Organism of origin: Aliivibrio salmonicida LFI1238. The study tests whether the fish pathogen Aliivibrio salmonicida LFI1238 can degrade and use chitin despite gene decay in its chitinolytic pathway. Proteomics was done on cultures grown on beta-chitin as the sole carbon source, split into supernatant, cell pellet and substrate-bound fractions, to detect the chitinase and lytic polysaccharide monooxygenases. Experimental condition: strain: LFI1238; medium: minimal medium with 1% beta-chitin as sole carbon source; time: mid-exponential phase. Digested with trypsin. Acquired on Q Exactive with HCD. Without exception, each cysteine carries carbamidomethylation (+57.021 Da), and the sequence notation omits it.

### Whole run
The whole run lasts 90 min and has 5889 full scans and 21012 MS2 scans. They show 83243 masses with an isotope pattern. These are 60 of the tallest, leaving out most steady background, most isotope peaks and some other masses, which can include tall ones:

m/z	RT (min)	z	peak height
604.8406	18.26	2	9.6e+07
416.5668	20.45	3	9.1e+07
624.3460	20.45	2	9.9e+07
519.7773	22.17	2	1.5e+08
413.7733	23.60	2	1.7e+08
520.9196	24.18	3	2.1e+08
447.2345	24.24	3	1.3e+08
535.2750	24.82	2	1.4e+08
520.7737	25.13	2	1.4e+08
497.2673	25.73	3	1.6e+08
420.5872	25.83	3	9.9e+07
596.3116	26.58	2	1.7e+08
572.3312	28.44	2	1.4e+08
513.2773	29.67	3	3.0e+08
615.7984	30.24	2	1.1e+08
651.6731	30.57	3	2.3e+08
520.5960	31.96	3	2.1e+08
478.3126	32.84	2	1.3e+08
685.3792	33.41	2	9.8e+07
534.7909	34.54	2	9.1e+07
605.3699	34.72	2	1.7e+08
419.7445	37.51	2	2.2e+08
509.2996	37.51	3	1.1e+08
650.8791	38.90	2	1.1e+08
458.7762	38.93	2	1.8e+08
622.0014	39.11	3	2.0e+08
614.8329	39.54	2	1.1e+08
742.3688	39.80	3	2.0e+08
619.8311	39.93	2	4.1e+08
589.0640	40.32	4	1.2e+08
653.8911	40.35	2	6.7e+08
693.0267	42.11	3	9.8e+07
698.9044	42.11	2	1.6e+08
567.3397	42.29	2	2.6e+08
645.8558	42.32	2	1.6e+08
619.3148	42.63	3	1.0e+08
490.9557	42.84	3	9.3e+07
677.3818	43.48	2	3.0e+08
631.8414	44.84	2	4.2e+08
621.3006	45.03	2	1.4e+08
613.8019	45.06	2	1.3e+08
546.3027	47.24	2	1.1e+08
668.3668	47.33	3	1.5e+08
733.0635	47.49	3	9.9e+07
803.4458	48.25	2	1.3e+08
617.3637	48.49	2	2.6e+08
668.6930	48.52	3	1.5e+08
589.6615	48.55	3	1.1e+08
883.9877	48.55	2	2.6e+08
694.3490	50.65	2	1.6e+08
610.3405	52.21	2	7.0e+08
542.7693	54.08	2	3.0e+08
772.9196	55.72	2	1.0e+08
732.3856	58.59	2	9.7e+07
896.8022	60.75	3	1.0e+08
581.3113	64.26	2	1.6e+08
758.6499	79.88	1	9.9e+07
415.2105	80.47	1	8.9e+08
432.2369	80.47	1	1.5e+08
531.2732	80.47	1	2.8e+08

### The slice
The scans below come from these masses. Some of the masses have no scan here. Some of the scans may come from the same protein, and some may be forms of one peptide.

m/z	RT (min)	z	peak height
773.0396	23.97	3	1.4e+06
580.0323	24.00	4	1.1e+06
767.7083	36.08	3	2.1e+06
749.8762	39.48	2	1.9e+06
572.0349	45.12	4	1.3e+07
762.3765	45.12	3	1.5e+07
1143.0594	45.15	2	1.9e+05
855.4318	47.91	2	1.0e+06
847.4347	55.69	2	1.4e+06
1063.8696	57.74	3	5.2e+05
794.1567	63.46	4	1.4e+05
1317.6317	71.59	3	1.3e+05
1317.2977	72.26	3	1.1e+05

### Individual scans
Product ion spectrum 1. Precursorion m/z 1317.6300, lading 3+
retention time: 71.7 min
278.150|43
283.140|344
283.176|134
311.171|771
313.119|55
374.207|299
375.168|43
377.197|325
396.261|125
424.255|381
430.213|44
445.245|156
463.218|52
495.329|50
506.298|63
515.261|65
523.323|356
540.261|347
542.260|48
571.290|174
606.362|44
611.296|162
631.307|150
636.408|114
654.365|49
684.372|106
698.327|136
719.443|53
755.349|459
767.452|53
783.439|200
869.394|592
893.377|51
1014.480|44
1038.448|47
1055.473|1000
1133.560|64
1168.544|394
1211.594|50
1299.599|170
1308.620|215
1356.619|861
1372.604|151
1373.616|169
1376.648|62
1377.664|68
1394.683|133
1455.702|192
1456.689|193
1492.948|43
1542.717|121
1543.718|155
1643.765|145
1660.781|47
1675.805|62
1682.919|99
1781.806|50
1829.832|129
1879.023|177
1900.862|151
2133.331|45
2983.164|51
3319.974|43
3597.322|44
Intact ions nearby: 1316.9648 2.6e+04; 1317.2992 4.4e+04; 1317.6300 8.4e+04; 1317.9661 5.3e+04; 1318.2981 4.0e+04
Candidate peptides:
1. LM(ox)PNVLVFNSDFPANPYLAGETSVGMLWNGSAYMAR selected as M+2: tentative
2. LM(ox)PNVLVFN(deam)SDFPANPYLAGETSVGMLWNGSAYMAR selected as M+1: speculative
Source protein: Putrescine-binding periplasmic protein (potD, B6ELV1)
Peak identities (best match): 1055.473 y(9)+, 1356.619 y(12)+, 311.171 int. PNV, 869.394 y(8)+, 755.349 y(7)+, 1168.544 y(10)+, 424.255 int. PNVL, 523.323 int. PNVLV, 540.261 y(4)+, 283.140 int. PAN, 377.197 y(3)+, 374.207 int. PYL, 783.439 b(7)+, 1455.702 y(13)+, 571.290 b(5)+, 1299.599 y(11)+, 611.296 y(5)+, 445.245 int. PYLA, 1543.718 y(14)+ iso1, 1900.862 y(18)+, 631.307 int. PYLAGE, 1643.765 y(15)+, 698.327 y(6)+, 1829.832 y(17)+, 1542.717 y(14)+, 684.372 b(6)+, 1675.805 b(15)+, 1376.648 b(12)-NH3+, 719.443 b(7)-CH4SO+, 1038.448 y(9)-NH3+, 375.168 int. NPY

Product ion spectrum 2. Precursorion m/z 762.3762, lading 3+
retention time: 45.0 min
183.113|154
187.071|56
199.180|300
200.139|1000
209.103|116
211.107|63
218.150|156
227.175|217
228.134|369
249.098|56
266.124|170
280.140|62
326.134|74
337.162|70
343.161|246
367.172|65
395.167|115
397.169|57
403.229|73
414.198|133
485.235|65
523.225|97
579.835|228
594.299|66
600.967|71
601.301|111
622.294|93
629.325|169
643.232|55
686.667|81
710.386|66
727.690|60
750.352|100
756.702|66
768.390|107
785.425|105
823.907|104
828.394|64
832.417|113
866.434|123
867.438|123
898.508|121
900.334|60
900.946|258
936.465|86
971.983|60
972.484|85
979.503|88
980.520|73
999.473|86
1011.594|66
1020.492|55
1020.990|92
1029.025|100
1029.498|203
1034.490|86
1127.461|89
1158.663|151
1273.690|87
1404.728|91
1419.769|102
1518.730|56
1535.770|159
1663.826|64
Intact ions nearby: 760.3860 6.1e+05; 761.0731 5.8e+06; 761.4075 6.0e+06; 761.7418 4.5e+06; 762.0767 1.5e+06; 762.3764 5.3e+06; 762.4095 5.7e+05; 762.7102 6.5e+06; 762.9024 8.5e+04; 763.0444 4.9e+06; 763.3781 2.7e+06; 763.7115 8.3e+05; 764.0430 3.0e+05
Candidate peptides:
1. NIDAAHQMMDFLLRPENAAK: firm
Source protein: Putrescine-binding periplasmic protein (potD, B6ELV1)
Peak identities: 200.139 a(2)+, 228.134 b(2)+, 199.180 int. LL-CO, 900.946 y(15)++, 343.161 b(3)+, 579.835 y(10)++, 227.175 int. LL, 1029.498 y(18)++, 266.124 int. HQ, 629.325 y(6)+, 1535.770 y(13)+, 218.150 y(2)+, 1158.663 y(10)+, 414.198 b(4)+, 898.508 y(8)+, 209.103 int. AH, 395.167 int. DAAH, 832.417 y(14)++, 768.390 y(13)++, 785.425 y(7)+, 823.907 y(14)-NH3++, 750.352 b(7)+, 622.294 b(6)+, 1020.990 y(18)-NH3++, 1404.728 y(12)+, 1127.461 b(10)+, 1273.690 y(11)+, 1034.490 b(18)++, 936.465 y(16)++, 972.484 y(17)++ iso1, 686.667 y(18)+++, 326.134 b(3)-NH3+, 403.229 y(4)+, 337.162 int. AHQ, 1011.594 y(9)+, 756.702 precursor-NH3+++, 594.299 a(6)+, 485.235 b(5)+, 1663.826 y(14)+, 211.107 b(2)-NH3+, 280.140 int. AAH, 971.983 y(17)++, 397.169 b(4)-NH3+, 187.071 int. DA, 1518.730 y(13)-NH3+, 1020.492 y(18)-H2O++

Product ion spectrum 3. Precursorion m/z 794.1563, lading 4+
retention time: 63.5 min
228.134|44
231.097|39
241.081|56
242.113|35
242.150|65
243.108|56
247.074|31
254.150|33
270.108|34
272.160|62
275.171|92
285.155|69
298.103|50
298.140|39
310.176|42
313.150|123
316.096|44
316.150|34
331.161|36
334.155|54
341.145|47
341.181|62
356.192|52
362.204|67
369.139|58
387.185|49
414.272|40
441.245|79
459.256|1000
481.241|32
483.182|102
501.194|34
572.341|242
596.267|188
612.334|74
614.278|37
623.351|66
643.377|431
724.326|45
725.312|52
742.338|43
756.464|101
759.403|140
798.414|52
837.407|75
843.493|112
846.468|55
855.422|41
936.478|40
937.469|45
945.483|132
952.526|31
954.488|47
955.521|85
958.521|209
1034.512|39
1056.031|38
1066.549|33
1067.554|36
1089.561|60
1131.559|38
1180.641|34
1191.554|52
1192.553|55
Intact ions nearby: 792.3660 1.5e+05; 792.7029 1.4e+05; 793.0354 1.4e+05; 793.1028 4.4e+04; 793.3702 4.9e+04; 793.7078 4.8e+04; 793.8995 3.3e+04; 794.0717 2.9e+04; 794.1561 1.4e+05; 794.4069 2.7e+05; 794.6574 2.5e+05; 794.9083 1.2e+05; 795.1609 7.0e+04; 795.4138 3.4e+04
Candidate peptides:
1. EEGANIQIVWPDKGTIFWMDSLAIPSGAK: firm
Source protein: Putrescine-binding periplasmic protein (potD, B6ELV1)
Peak identities: 459.256 y(5)+, 643.377 y(7)+, 572.341 y(6)+, 958.521 y(10)+, 596.267 b(6)-H2O+, 313.150 int. PSGA, 843.493 y(9)+, 483.182 b(5)-H2O+, 756.464 y(8)+, 275.171 y(3)+, 441.245 y(5)-H2O+, 837.407 b(8)-H2O+, 612.334 int. PDKGTI, 362.204 y(4)+, 242.150 int. IQ, 272.160 int. GTI, 341.181 int. PDK, 1089.561 y(11)+, 369.139 b(4)-H2O+, 243.108 int. GAN, 241.081 b(2)-H2O+, 334.155 int. FW, 356.192 int. NIQ, 725.312 b(7)-NH3+, 298.103 b(3)-H2O+, 387.185 int. DSLA, 954.488 b(9)+, 724.326 b(7)-H2O+, 937.469 b(9)-NH3+, 228.134 int. NI, 742.338 b(7)+, 855.422 b(8)+, 936.478 b(9)-H2O+, 298.140 int. DSL-H2O, 231.097 a(2)+, 1034.512 b(18)-NH3++, 614.278 b(6)+, 242.113 int. PSG, 501.194 b(5)+, 316.150 int. DSL, 254.150 int. GTI-H2O, 247.074 int. MD

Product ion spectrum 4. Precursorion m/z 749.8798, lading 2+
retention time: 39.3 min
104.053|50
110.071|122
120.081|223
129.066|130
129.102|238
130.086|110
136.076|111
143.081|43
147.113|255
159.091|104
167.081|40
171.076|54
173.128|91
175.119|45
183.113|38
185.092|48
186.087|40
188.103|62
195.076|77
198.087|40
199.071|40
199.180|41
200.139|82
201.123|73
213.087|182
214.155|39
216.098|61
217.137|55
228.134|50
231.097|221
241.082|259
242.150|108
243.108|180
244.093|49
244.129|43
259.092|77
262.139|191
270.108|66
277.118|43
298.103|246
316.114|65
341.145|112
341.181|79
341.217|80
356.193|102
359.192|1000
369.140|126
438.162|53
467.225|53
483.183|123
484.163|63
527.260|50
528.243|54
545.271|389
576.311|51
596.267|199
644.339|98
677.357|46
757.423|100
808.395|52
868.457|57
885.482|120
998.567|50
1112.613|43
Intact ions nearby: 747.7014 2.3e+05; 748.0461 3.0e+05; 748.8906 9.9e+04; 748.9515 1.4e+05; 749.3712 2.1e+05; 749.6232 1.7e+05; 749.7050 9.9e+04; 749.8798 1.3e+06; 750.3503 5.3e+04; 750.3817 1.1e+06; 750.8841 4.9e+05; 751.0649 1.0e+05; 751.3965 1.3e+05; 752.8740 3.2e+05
Candidate peptides:
1. EEGANIQIVWPDK: firm
Source protein: Putrescine-binding periplasmic protein (potD, B6ELV1)
Peak identities: 359.192 y(3)+, 545.271 y(4)+, 241.082 b(2)-H2O+, 147.113 y(1)+, 298.103 b(3)-H2O+, 129.102 y(1)-H2O+, 231.097 a(2)+, 596.267 b(6)-H2O+, 262.139 y(2)+, 213.087 int. PD, 243.108 int. GAN, 129.066 int. GA, 369.140 b(4)-H2O+, 483.183 b(5)-H2O+, 885.482 y(7)+, 130.086 y(1)-NH3+, 242.150 int. IQ, 159.091 Imm-W, 356.193 int. NIQ, 757.423 y(6)+, 644.339 y(5)+, 200.139 int. NI-CO, 341.217 int. QIV, 341.181 y(3)-H2O+, 259.092 b(2)+, 316.114 b(3)+, 484.163 b(5)-NH3+, 868.457 y(7)-NH3+, 528.243 y(4)-NH3+, 527.260 y(4)-H2O+, 998.567 y(8)+, 228.134 int. NI, 185.092 int. PD-CO, 1112.613 y(9)+, 244.129 y(2)-H2O+, 186.087 int. AN, 214.155 int. IQ-CO

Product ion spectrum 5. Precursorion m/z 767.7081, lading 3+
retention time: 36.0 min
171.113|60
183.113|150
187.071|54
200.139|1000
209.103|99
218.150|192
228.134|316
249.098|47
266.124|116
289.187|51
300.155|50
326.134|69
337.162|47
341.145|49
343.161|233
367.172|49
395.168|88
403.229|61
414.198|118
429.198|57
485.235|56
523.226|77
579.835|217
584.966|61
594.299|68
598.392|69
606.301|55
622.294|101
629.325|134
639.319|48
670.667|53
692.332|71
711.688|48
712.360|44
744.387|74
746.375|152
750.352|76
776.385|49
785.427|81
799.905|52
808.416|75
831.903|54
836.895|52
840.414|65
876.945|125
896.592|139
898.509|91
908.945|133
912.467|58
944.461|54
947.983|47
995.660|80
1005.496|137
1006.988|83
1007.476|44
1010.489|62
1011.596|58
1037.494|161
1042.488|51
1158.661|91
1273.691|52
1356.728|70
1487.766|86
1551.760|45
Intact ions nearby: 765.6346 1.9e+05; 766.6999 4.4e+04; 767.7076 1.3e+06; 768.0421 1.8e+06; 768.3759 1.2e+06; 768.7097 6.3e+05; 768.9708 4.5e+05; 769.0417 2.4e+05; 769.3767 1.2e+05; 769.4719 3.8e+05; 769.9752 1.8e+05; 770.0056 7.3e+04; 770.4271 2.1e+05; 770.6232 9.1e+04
Relative to scan 2, this peptide measures about 16.00 Da heavier. The peaks in common include scan 2's y(4)+, y(6)+, y(7)+, y(8)+, y(9)+, y(10)+, y(10)++ and y(11)+. Shifted by that mass, divided by the ion's charge: that scan's b(18)++ to 1042.488, y(13)+ to 1551.760, y(13)++ to 776.385, y(14)++ to 840.414, y(15)++ to 908.945.
Candidate peptides:
1. NIDAAHQMM(ox)DFLLRPENAAK: tentative
2. NIDAAHQM(ox)MDFLLRPENAAK: tentative
Source protein: Putrescine-binding periplasmic protein (potD, B6ELV1)
Peak identities (best match): 200.139 a(2)+, 228.134 b(2)+, 343.161 b(3)+, 579.835 y(10)++, 218.150 y(2)+, 1037.494 y(18)++, 746.375 precursor-CH4SO+++, 1005.496 y(18)-CH4SO++, 629.325 y(6)+, 908.945 y(15)++, 876.945 y(15)-CH4SO++, 414.198 b(4)+, 266.124 int. HQ, 622.294 b(6)+, 209.103 int. AH, 898.509 y(8)+, 1158.661 y(10)+, 395.168 int. DAAH, 1487.766 y(13)-CH4SO+, 785.427 y(7)+, 750.352 b(7)+, 808.416 y(14)-CH4SO++, 744.387 y(13)-CH4SO++, 1356.728 y(12)-CH4SO+, 326.134 b(3)-NH3+, 594.299 a(6)+, 840.414 y(14)++, 403.229 y(4)+, 1011.596 y(9)+, 912.467 y(16)-CH4SO++, 485.235 b(5)+, 187.071 int. DA, 831.903 y(14)-NH3++, 944.461 y(16)++, 1273.691 y(11)+, 836.895 b(14)++, 1042.488 b(18)++, 289.187 y(3)+, 300.155 int. IDA, 776.385 y(13)++, 341.145 int. PEN, 337.162 int. AHQ, 1551.760 y(13)+

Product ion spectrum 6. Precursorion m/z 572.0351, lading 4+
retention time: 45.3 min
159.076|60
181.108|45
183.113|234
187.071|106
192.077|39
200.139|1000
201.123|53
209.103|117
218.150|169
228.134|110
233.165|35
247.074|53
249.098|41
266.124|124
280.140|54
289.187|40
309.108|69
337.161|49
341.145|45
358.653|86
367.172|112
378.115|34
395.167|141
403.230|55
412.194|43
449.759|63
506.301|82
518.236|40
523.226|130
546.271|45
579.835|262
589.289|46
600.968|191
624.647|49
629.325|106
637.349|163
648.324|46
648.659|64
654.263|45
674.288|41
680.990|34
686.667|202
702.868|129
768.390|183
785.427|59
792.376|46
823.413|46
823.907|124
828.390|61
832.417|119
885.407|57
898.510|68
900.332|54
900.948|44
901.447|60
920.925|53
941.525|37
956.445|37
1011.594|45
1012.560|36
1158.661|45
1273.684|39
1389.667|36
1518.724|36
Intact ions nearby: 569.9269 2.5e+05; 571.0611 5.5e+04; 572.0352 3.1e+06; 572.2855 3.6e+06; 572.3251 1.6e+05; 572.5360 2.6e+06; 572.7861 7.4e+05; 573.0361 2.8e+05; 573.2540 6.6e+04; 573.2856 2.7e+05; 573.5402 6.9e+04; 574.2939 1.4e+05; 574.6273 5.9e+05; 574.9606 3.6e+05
Same neutral mass as scan 2, in a different charge state and at about the same time. Shared peaks include that scan's y(9)+, y(10)+, y(10)++, y(11)+, y(13)++, y(14)++, y(15)++ and y(18)+++.
Candidate peptides:
1. NIDAAHQMMDFLLRPENAAK: firm
Source protein: Putrescine-binding periplasmic protein (potD, B6ELV1)
Peak identities: 200.139 a(2)+, 579.835 y(10)++, 686.667 y(18)+++, 600.968 y(15)+++, 768.390 y(13)++, 218.150 y(2)+, 637.349 y(11)++, 395.167 int. DAAH, 702.868 y(12)++, 823.907 y(14)-NH3++, 266.124 int. HQ, 832.417 y(14)++, 209.103 int. AH, 228.134 b(2)+, 187.071 int. DA, 629.325 y(6)+, 506.301 y(9)++, 898.510 y(8)+, 648.659 y(17)+++ iso1, 449.759 y(8)++, 901.447 y(15)++ iso1, 159.076 int. DA-CO, 785.427 y(7)+, 403.230 y(4)+, 280.140 int. AAH, 201.123 y(2)-NH3+, 247.074 int. MD, 624.647 y(16)+++, 337.161 int. AHQ, 823.413 y(14)-H2O++, 648.324 y(17)+++, 181.108 int. AH-CO, 341.145 int. PEN, 1158.661 y(10)+, 1011.594 y(9)+, 900.948 y(15)++, 289.187 y(3)+, 1273.684 y(11)+, 378.115 int. MMD

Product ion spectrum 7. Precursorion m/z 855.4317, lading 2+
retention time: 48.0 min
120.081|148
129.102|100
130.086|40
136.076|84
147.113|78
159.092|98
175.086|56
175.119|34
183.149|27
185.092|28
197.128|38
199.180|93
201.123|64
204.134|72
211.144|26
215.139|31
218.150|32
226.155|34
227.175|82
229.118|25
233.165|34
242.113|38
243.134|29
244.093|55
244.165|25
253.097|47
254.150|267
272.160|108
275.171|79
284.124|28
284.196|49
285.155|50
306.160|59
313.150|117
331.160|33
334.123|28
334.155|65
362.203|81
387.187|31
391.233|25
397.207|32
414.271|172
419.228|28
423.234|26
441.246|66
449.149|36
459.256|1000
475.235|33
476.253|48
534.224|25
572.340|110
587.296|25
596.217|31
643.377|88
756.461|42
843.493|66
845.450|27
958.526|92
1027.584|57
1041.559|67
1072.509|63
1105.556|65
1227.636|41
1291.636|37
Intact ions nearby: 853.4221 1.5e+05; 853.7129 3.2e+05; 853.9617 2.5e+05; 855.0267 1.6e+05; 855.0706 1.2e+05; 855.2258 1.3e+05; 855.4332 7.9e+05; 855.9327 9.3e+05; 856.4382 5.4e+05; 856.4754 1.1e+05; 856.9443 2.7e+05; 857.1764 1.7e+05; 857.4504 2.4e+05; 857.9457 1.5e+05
Compared with scan 3, the neutral mass is about 1463.75 Da lighter. The peaks in common include scan 3's y(3)+, y(4)+, y(5)+, y(6)+, y(7)+, y(8)+, y(9)+ and y(10)+.
Candidate peptides:
1. GTIFWM(ox)DSLAIPSGAK: firm
Source protein: Putrescine-binding periplasmic protein (potD, B6ELV1)
Peak identities: 459.256 y(5)+, 254.150 b(3)-H2O+, 120.081 Imm-F, 313.150 int. PSGA, 572.340 y(6)+, 272.160 b(3)+, 129.102 y(1)-H2O+, 159.092 Imm-W, 958.526 y(10)+, 643.377 y(7)+, 362.203 y(4)+, 275.171 y(3)+, 147.113 y(1)+, 1041.559 y(11)-CH4SO+, 441.246 y(5)-H2O+, 843.493 y(9)+, 1105.556 y(11)+, 334.155 int. FW, 201.123 y(2)-NH3+, 306.160 int. FW-CO, 756.461 y(8)+, 1227.636 y(12)-CH4SO+, 130.086 y(1)-NH3+, 197.128 int. TI-H2O, 242.113 int. PSG, 1291.636 y(12)+, 449.149 int. WM(ox)D, 218.150 y(2)+, 215.139 int. TI, 387.187 int. DSLA, 596.217 int. FWM(ox)D, 185.092 int. PS, 419.228 b(4)+, 334.123 int. WM(ox), 183.149 int. IP-CO, 211.144 int. IP, 391.233 a(4)+, 587.296 b(5)-H2O+, 244.165 a(3)+

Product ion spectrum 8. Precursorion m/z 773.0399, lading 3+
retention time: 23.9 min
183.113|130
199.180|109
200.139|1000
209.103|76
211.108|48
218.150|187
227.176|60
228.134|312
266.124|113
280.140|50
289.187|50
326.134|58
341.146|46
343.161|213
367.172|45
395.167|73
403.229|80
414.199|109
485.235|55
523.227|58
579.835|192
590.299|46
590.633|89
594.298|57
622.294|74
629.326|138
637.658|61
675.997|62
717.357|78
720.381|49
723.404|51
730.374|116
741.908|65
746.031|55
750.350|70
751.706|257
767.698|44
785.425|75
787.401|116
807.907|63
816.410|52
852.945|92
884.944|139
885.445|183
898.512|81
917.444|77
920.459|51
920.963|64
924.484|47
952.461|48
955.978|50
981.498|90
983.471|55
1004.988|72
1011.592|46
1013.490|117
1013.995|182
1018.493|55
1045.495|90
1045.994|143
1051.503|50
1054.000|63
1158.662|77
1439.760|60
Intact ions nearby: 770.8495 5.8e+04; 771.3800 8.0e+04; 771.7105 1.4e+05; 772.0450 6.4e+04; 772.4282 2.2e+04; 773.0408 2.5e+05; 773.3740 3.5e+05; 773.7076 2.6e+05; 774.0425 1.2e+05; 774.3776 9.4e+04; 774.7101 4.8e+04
Against scan 6, the neutral mass is about 31.99 Da heavier. Recurring here: that scan's y(3)+, y(4)+, y(6)+, y(7)+, y(8)+, y(9)+, y(10)+ and y(10)++.
Candidate peptides:
1. NIDAAHQM(ox)M(ox)DFLLRPENAAK: firm
Source protein: Putrescine-binding periplasmic protein (potD, B6ELV1)
Peak identities: 200.139 a(2)+, 228.134 b(2)+, 751.706 precursor-CH4SO+++, 343.161 b(3)+, 579.835 y(10)++, 218.150 y(2)+, 1013.995 y(18)-CH4SO++ iso1, 1045.994 y(18)++ iso1, 629.326 y(6)+, 1013.490 y(18)-CH4SO++, 266.124 int. HQ, 199.180 int. LL-CO, 414.199 b(4)+, 1045.495 y(18)++, 898.512 y(8)+, 403.229 y(4)+, 1158.662 y(10)+, 209.103 int. AH, 785.425 y(7)+, 622.294 b(6)+, 395.167 int. DAAH, 750.350 b(7)+, 920.963 y(16)-CH4SO++ iso1, 227.176 int. LL, 326.134 b(3)-NH3+, 594.298 a(6)+, 485.235 b(5)+, 920.459 y(16)-CH4SO++, 289.187 y(3)+, 280.140 int. AAH, 952.461 y(16)++, 211.108 b(2)-NH3+, 341.146 int. PEN, 1011.592 y(9)+

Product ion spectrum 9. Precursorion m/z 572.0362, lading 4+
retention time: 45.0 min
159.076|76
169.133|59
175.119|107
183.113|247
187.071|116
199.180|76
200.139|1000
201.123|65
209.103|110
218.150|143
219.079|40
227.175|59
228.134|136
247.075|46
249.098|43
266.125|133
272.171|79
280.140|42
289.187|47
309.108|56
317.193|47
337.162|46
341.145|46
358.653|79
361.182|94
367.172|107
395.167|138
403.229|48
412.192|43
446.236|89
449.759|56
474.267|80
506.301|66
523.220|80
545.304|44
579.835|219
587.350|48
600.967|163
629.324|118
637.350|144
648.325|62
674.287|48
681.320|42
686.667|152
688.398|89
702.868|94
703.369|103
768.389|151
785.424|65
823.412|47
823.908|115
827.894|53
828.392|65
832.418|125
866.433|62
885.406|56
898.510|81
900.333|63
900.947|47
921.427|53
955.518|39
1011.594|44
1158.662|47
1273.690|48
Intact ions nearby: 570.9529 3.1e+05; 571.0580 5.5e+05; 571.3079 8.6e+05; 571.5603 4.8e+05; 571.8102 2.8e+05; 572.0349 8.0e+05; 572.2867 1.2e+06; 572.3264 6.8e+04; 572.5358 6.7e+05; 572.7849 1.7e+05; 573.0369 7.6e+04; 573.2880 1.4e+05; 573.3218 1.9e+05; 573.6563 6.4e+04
The same precursor as scan 6 and at about the same time. Shared peaks include scan 6's y(11)++, y(12)++, y(13)++, y(14)++, y(15)++, y(15)+++, y(17)+++ and y(18)+++.
Candidate peptides:
1. NIDAAHQMMDFLLRPENAAK: firm
Source protein: Putrescine-binding periplasmic protein (potD, B6ELV1)
Peak identities: 200.139 a(2)+, 579.835 y(10)++, 600.967 y(15)+++, 686.667 y(18)+++, 768.389 y(13)++, 637.350 y(11)++, 218.150 y(2)+, 395.167 int. DAAH, 228.134 b(2)+, 266.125 int. HQ, 832.418 y(14)++, 629.324 y(6)+, 187.071 int. DA, 823.908 y(14)-NH3++, 209.103 int. AH, 703.369 y(12)++ iso1, 702.868 y(12)++, 898.510 y(8)+, 159.076 int. DA-CO, 199.180 int. LL-CO, 506.301 y(9)++, 201.123 y(2)-NH3+, 785.424 y(7)+, 648.325 y(17)+++, 227.175 int. LL, 449.759 y(8)++, 403.229 y(4)+, 1273.690 y(11)+, 289.187 y(3)+, 1158.662 y(10)+, 900.947 y(15)++, 823.412 y(14)-H2O++, 337.162 int. AHQ, 247.075 int. MD, 341.145 int. PEN, 1011.594 y(9)+, 280.140 int. AAH, 219.079 int. MD-CO

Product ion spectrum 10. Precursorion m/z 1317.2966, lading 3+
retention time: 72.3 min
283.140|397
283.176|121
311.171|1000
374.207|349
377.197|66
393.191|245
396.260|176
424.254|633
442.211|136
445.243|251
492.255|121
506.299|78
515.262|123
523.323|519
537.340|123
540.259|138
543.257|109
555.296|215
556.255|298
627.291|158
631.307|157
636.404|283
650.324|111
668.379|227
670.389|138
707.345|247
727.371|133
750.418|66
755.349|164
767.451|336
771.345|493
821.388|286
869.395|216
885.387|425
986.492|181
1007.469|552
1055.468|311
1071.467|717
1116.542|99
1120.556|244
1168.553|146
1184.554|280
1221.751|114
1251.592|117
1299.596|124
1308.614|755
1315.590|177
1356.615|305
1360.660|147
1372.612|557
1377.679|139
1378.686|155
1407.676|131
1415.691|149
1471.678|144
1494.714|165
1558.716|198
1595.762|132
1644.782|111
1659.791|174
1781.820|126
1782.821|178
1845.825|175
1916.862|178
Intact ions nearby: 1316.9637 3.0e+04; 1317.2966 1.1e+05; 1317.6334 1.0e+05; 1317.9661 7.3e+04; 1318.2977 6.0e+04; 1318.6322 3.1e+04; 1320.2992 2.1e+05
Candidate peptides:
1. LMPNVLVFNSDFPANPYLAGETSVGMLWNGSAYM(ox)AR selected as M+1: fair
2. LMPNVLVFN(deam)SDFPANPYLAGETSVGMLWNGSAYM(ox)AR: speculative
3. LMPNVLVFNSDFPAN(deam)PYLAGETSVGMLWNGSAYM(ox)AR: speculative
Source protein: Putrescine-binding periplasmic protein (potD, B6ELV1)
Peak identities (best match): 311.171 int. PNV, 1308.614 y(12)-CH4SO+, 1071.467 y(9)+, 424.254 int. PNVL, 1372.612 y(12)+, 1007.469 y(9)-CH4SO+, 523.323 int. PNVLV, 771.345 y(7)+, 885.387 y(8)+, 283.140 int. PAN, 374.207 int. PYL, 767.451 b(7)+, 556.255 y(4)+, 821.388 y(8)-CH4SO+, 1184.554 y(10)+, 445.243 int. PYLA, 707.345 y(7)-CH4SO+, 393.191 y(3)+, 1120.556 y(10)-CH4SO+, 668.379 b(6)+, 555.296 b(5)+, 1558.716 y(14)+, 1782.821 y(17)-CH4SO+ iso1, 1916.862 y(18)+, 1315.590 y(11)+, 1845.825 y(17)+, 1494.714 y(14)-CH4SO+, 627.291 y(5)+, 631.307 int. PYLAGE, 1378.686 b(12)+ iso1, 1360.660 b(12)-NH3+, 1471.678 y(13)+, 1377.679 b(12)+, 670.389 int. PNVLVF, 442.211 int. MPNV, 1595.762 y(15)-CH4SO+, 1407.676 y(13)-CH4SO+, 1781.820 y(17)-CH4SO+, 492.255 y(4)-CH4SO+, 1251.592 y(11)-CH4SO+, 650.324 y(6)-CH4SO+, 543.257 int. PANPY, 750.418 b(7)-NH3+

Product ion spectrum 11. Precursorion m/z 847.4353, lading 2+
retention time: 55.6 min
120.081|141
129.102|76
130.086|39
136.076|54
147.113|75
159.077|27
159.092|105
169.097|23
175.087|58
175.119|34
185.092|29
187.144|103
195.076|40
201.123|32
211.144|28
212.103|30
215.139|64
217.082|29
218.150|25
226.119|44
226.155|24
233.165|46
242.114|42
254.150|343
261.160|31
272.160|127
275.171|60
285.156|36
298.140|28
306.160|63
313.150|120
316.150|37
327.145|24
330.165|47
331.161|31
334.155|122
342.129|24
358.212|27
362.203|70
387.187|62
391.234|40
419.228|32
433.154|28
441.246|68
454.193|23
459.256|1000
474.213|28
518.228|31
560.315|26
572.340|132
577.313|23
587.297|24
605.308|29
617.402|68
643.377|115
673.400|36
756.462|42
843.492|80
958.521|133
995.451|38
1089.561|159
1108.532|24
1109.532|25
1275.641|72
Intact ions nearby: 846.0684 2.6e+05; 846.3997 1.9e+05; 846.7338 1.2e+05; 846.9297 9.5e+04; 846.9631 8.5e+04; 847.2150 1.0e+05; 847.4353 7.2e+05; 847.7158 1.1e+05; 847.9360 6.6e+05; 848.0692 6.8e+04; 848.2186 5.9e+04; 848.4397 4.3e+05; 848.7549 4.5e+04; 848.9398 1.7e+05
Compared with scan 7, the neutral mass is about 15.99 Da lighter. Recurring here: that scan's y(3)+, y(4)+, y(5)+, y(6)+, y(7)+, y(8)+, y(9)+ and y(10)+. Moved by the same mass: scan 7's y(11)+ to 1089.561, y(12)+ to 1275.641.
Candidate peptides:
1. GTIFWMDSLAIPSGAK: firm
Source protein: Putrescine-binding periplasmic protein (potD, B6ELV1)
Peak identities: 459.256 y(5)+, 254.150 b(3)-H2O+, 1089.561 y(11)+, 120.081 Imm-F, 958.521 y(10)+, 572.340 y(6)+, 272.160 b(3)+, 334.155 int. FW, 313.150 int. PSGA, 643.377 y(7)+, 159.092 Imm-W, 187.144 int. TI-CO, 843.492 y(9)+, 129.102 y(1)-H2O+, 147.113 y(1)+, 1275.641 y(12)+, 362.203 y(4)+, 441.246 y(5)-H2O+, 215.139 int. TI, 306.160 int. FW-CO, 387.187 int. DSLA, 275.171 y(3)+, 233.165 int. IF-CO, 756.462 y(8)+, 242.114 int. PSG, 391.234 a(4)+, 130.086 y(1)-NH3+, 316.150 int. DSL, 201.123 y(2)-NH3+, 419.228 b(4)+, 261.160 int. IF, 605.308 b(5)+, 185.092 int. PS, 433.154 int. WMD, 211.144 int. IP, 298.140 int. DSL-H2O, 159.077 b(2)+, 218.150 y(2)+, 587.297 b(5)-H2O+, 577.313 a(5)+

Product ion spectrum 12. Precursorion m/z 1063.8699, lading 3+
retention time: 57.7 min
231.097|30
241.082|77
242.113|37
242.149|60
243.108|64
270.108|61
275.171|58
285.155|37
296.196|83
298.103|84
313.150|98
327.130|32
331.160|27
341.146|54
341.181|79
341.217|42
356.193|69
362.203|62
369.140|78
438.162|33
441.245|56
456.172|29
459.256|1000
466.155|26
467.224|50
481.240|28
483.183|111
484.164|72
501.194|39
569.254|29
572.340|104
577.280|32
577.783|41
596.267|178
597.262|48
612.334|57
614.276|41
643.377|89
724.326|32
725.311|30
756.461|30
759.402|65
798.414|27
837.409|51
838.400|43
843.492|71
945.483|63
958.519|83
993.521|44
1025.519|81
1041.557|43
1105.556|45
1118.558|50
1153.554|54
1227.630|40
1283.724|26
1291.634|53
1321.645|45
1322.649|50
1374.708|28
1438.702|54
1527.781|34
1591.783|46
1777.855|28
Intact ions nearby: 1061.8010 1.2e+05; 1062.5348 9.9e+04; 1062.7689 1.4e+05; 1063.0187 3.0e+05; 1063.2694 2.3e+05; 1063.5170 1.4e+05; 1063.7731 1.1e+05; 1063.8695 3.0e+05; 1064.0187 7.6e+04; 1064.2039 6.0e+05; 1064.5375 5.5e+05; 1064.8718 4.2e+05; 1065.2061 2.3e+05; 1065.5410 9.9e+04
Against scan 3, this peptide measures about 15.99 Da heavier. Recurring here: that scan's y(3)+, y(4)+, y(5)+, y(6)+, y(7)+, y(8)+, y(9)+ and y(10)+. Moved by the same mass: that scan's y(11)+ to 1105.556.
Candidate peptides:
1. EEGANIQIVWPDKGTIFWM(ox)DSLAIPSGAK: firm
Source protein: Putrescine-binding periplasmic protein (potD, B6ELV1)
Peak identities: 459.256 y(5)+, 596.267 b(6)-H2O+, 483.183 b(5)-H2O+, 572.340 y(6)+, 313.150 int. PSGA, 643.377 y(7)+, 298.103 b(3)-H2O+, 958.519 y(10)+, 1025.519 y(19)++, 341.181 int. PDK, 369.140 b(4)-H2O+, 241.082 b(2)-H2O+, 484.164 b(5)-NH3+, 843.492 y(9)+, 356.193 int. NIQ, 243.108 int. GAN, 362.203 y(4)+, 242.149 int. IQ, 275.171 y(3)+, 612.334 int. PDKGTI, 441.245 y(5)-H2O+, 1438.702 y(13)+, 1291.634 y(12)+, 837.409 b(8)-H2O+, 1118.558 y(20)++, 1105.556 y(11)+, 993.521 y(19)-CH4SO++, 1041.557 y(11)-CH4SO+, 838.400 b(8)-NH3+, 341.217 int. QIV, 614.276 b(6)+, 1227.630 y(12)-CH4SO+, 501.194 b(5)+, 242.113 int. PSG, 724.326 b(7)-H2O+, 725.311 b(7)-NH3+, 231.097 a(2)+, 756.461 y(8)+, 1374.708 y(13)-CH4SO+

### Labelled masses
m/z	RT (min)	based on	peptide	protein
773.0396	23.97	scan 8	NIDAAHQM(ox)M(ox)DFLLRPENAAK	potD
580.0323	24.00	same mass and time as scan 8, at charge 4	NIDAAHQM(ox)M(ox)DFLLRPENAAK	potD
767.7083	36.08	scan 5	NIDAAHQMM(ox)DFLLRPENAAK (site uncertain)	potD
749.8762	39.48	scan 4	EEGANIQIVWPDK	potD
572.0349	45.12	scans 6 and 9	NIDAAHQMMDFLLRPENAAK	potD
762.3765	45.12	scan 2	NIDAAHQMMDFLLRPENAAK	potD
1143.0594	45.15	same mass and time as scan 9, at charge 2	NIDAAHQMMDFLLRPENAAK	potD
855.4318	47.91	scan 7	GTIFWM(ox)DSLAIPSGAK	potD
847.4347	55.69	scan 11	GTIFWMDSLAIPSGAK	potD
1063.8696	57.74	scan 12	EEGANIQIVWPDKGTIFWM(ox)DSLAIPSGAK	potD
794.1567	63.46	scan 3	EEGANIQIVWPDKGTIFWMDSLAIPSGAK	potD
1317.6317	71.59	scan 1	LM(ox)PNVLVFNSDFPANPYLAGETSVGMLWNGSAYMAR selected as M+2 (uncertain)	potD
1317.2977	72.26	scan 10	LMPNVLVFNSDFPANPYLAGETSVGMLWNGSAYM(ox)AR selected as M+1 (uncertain)	potD

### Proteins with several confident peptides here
- Scans 1, 2, 3, 4, 5, 6, 7, 8, 9, 10, 11 and 12: 5 peptides of Putrescine-binding periplasmic protein (potD, B6ELV1). These scans cover residues 201-285 of its 347 residues.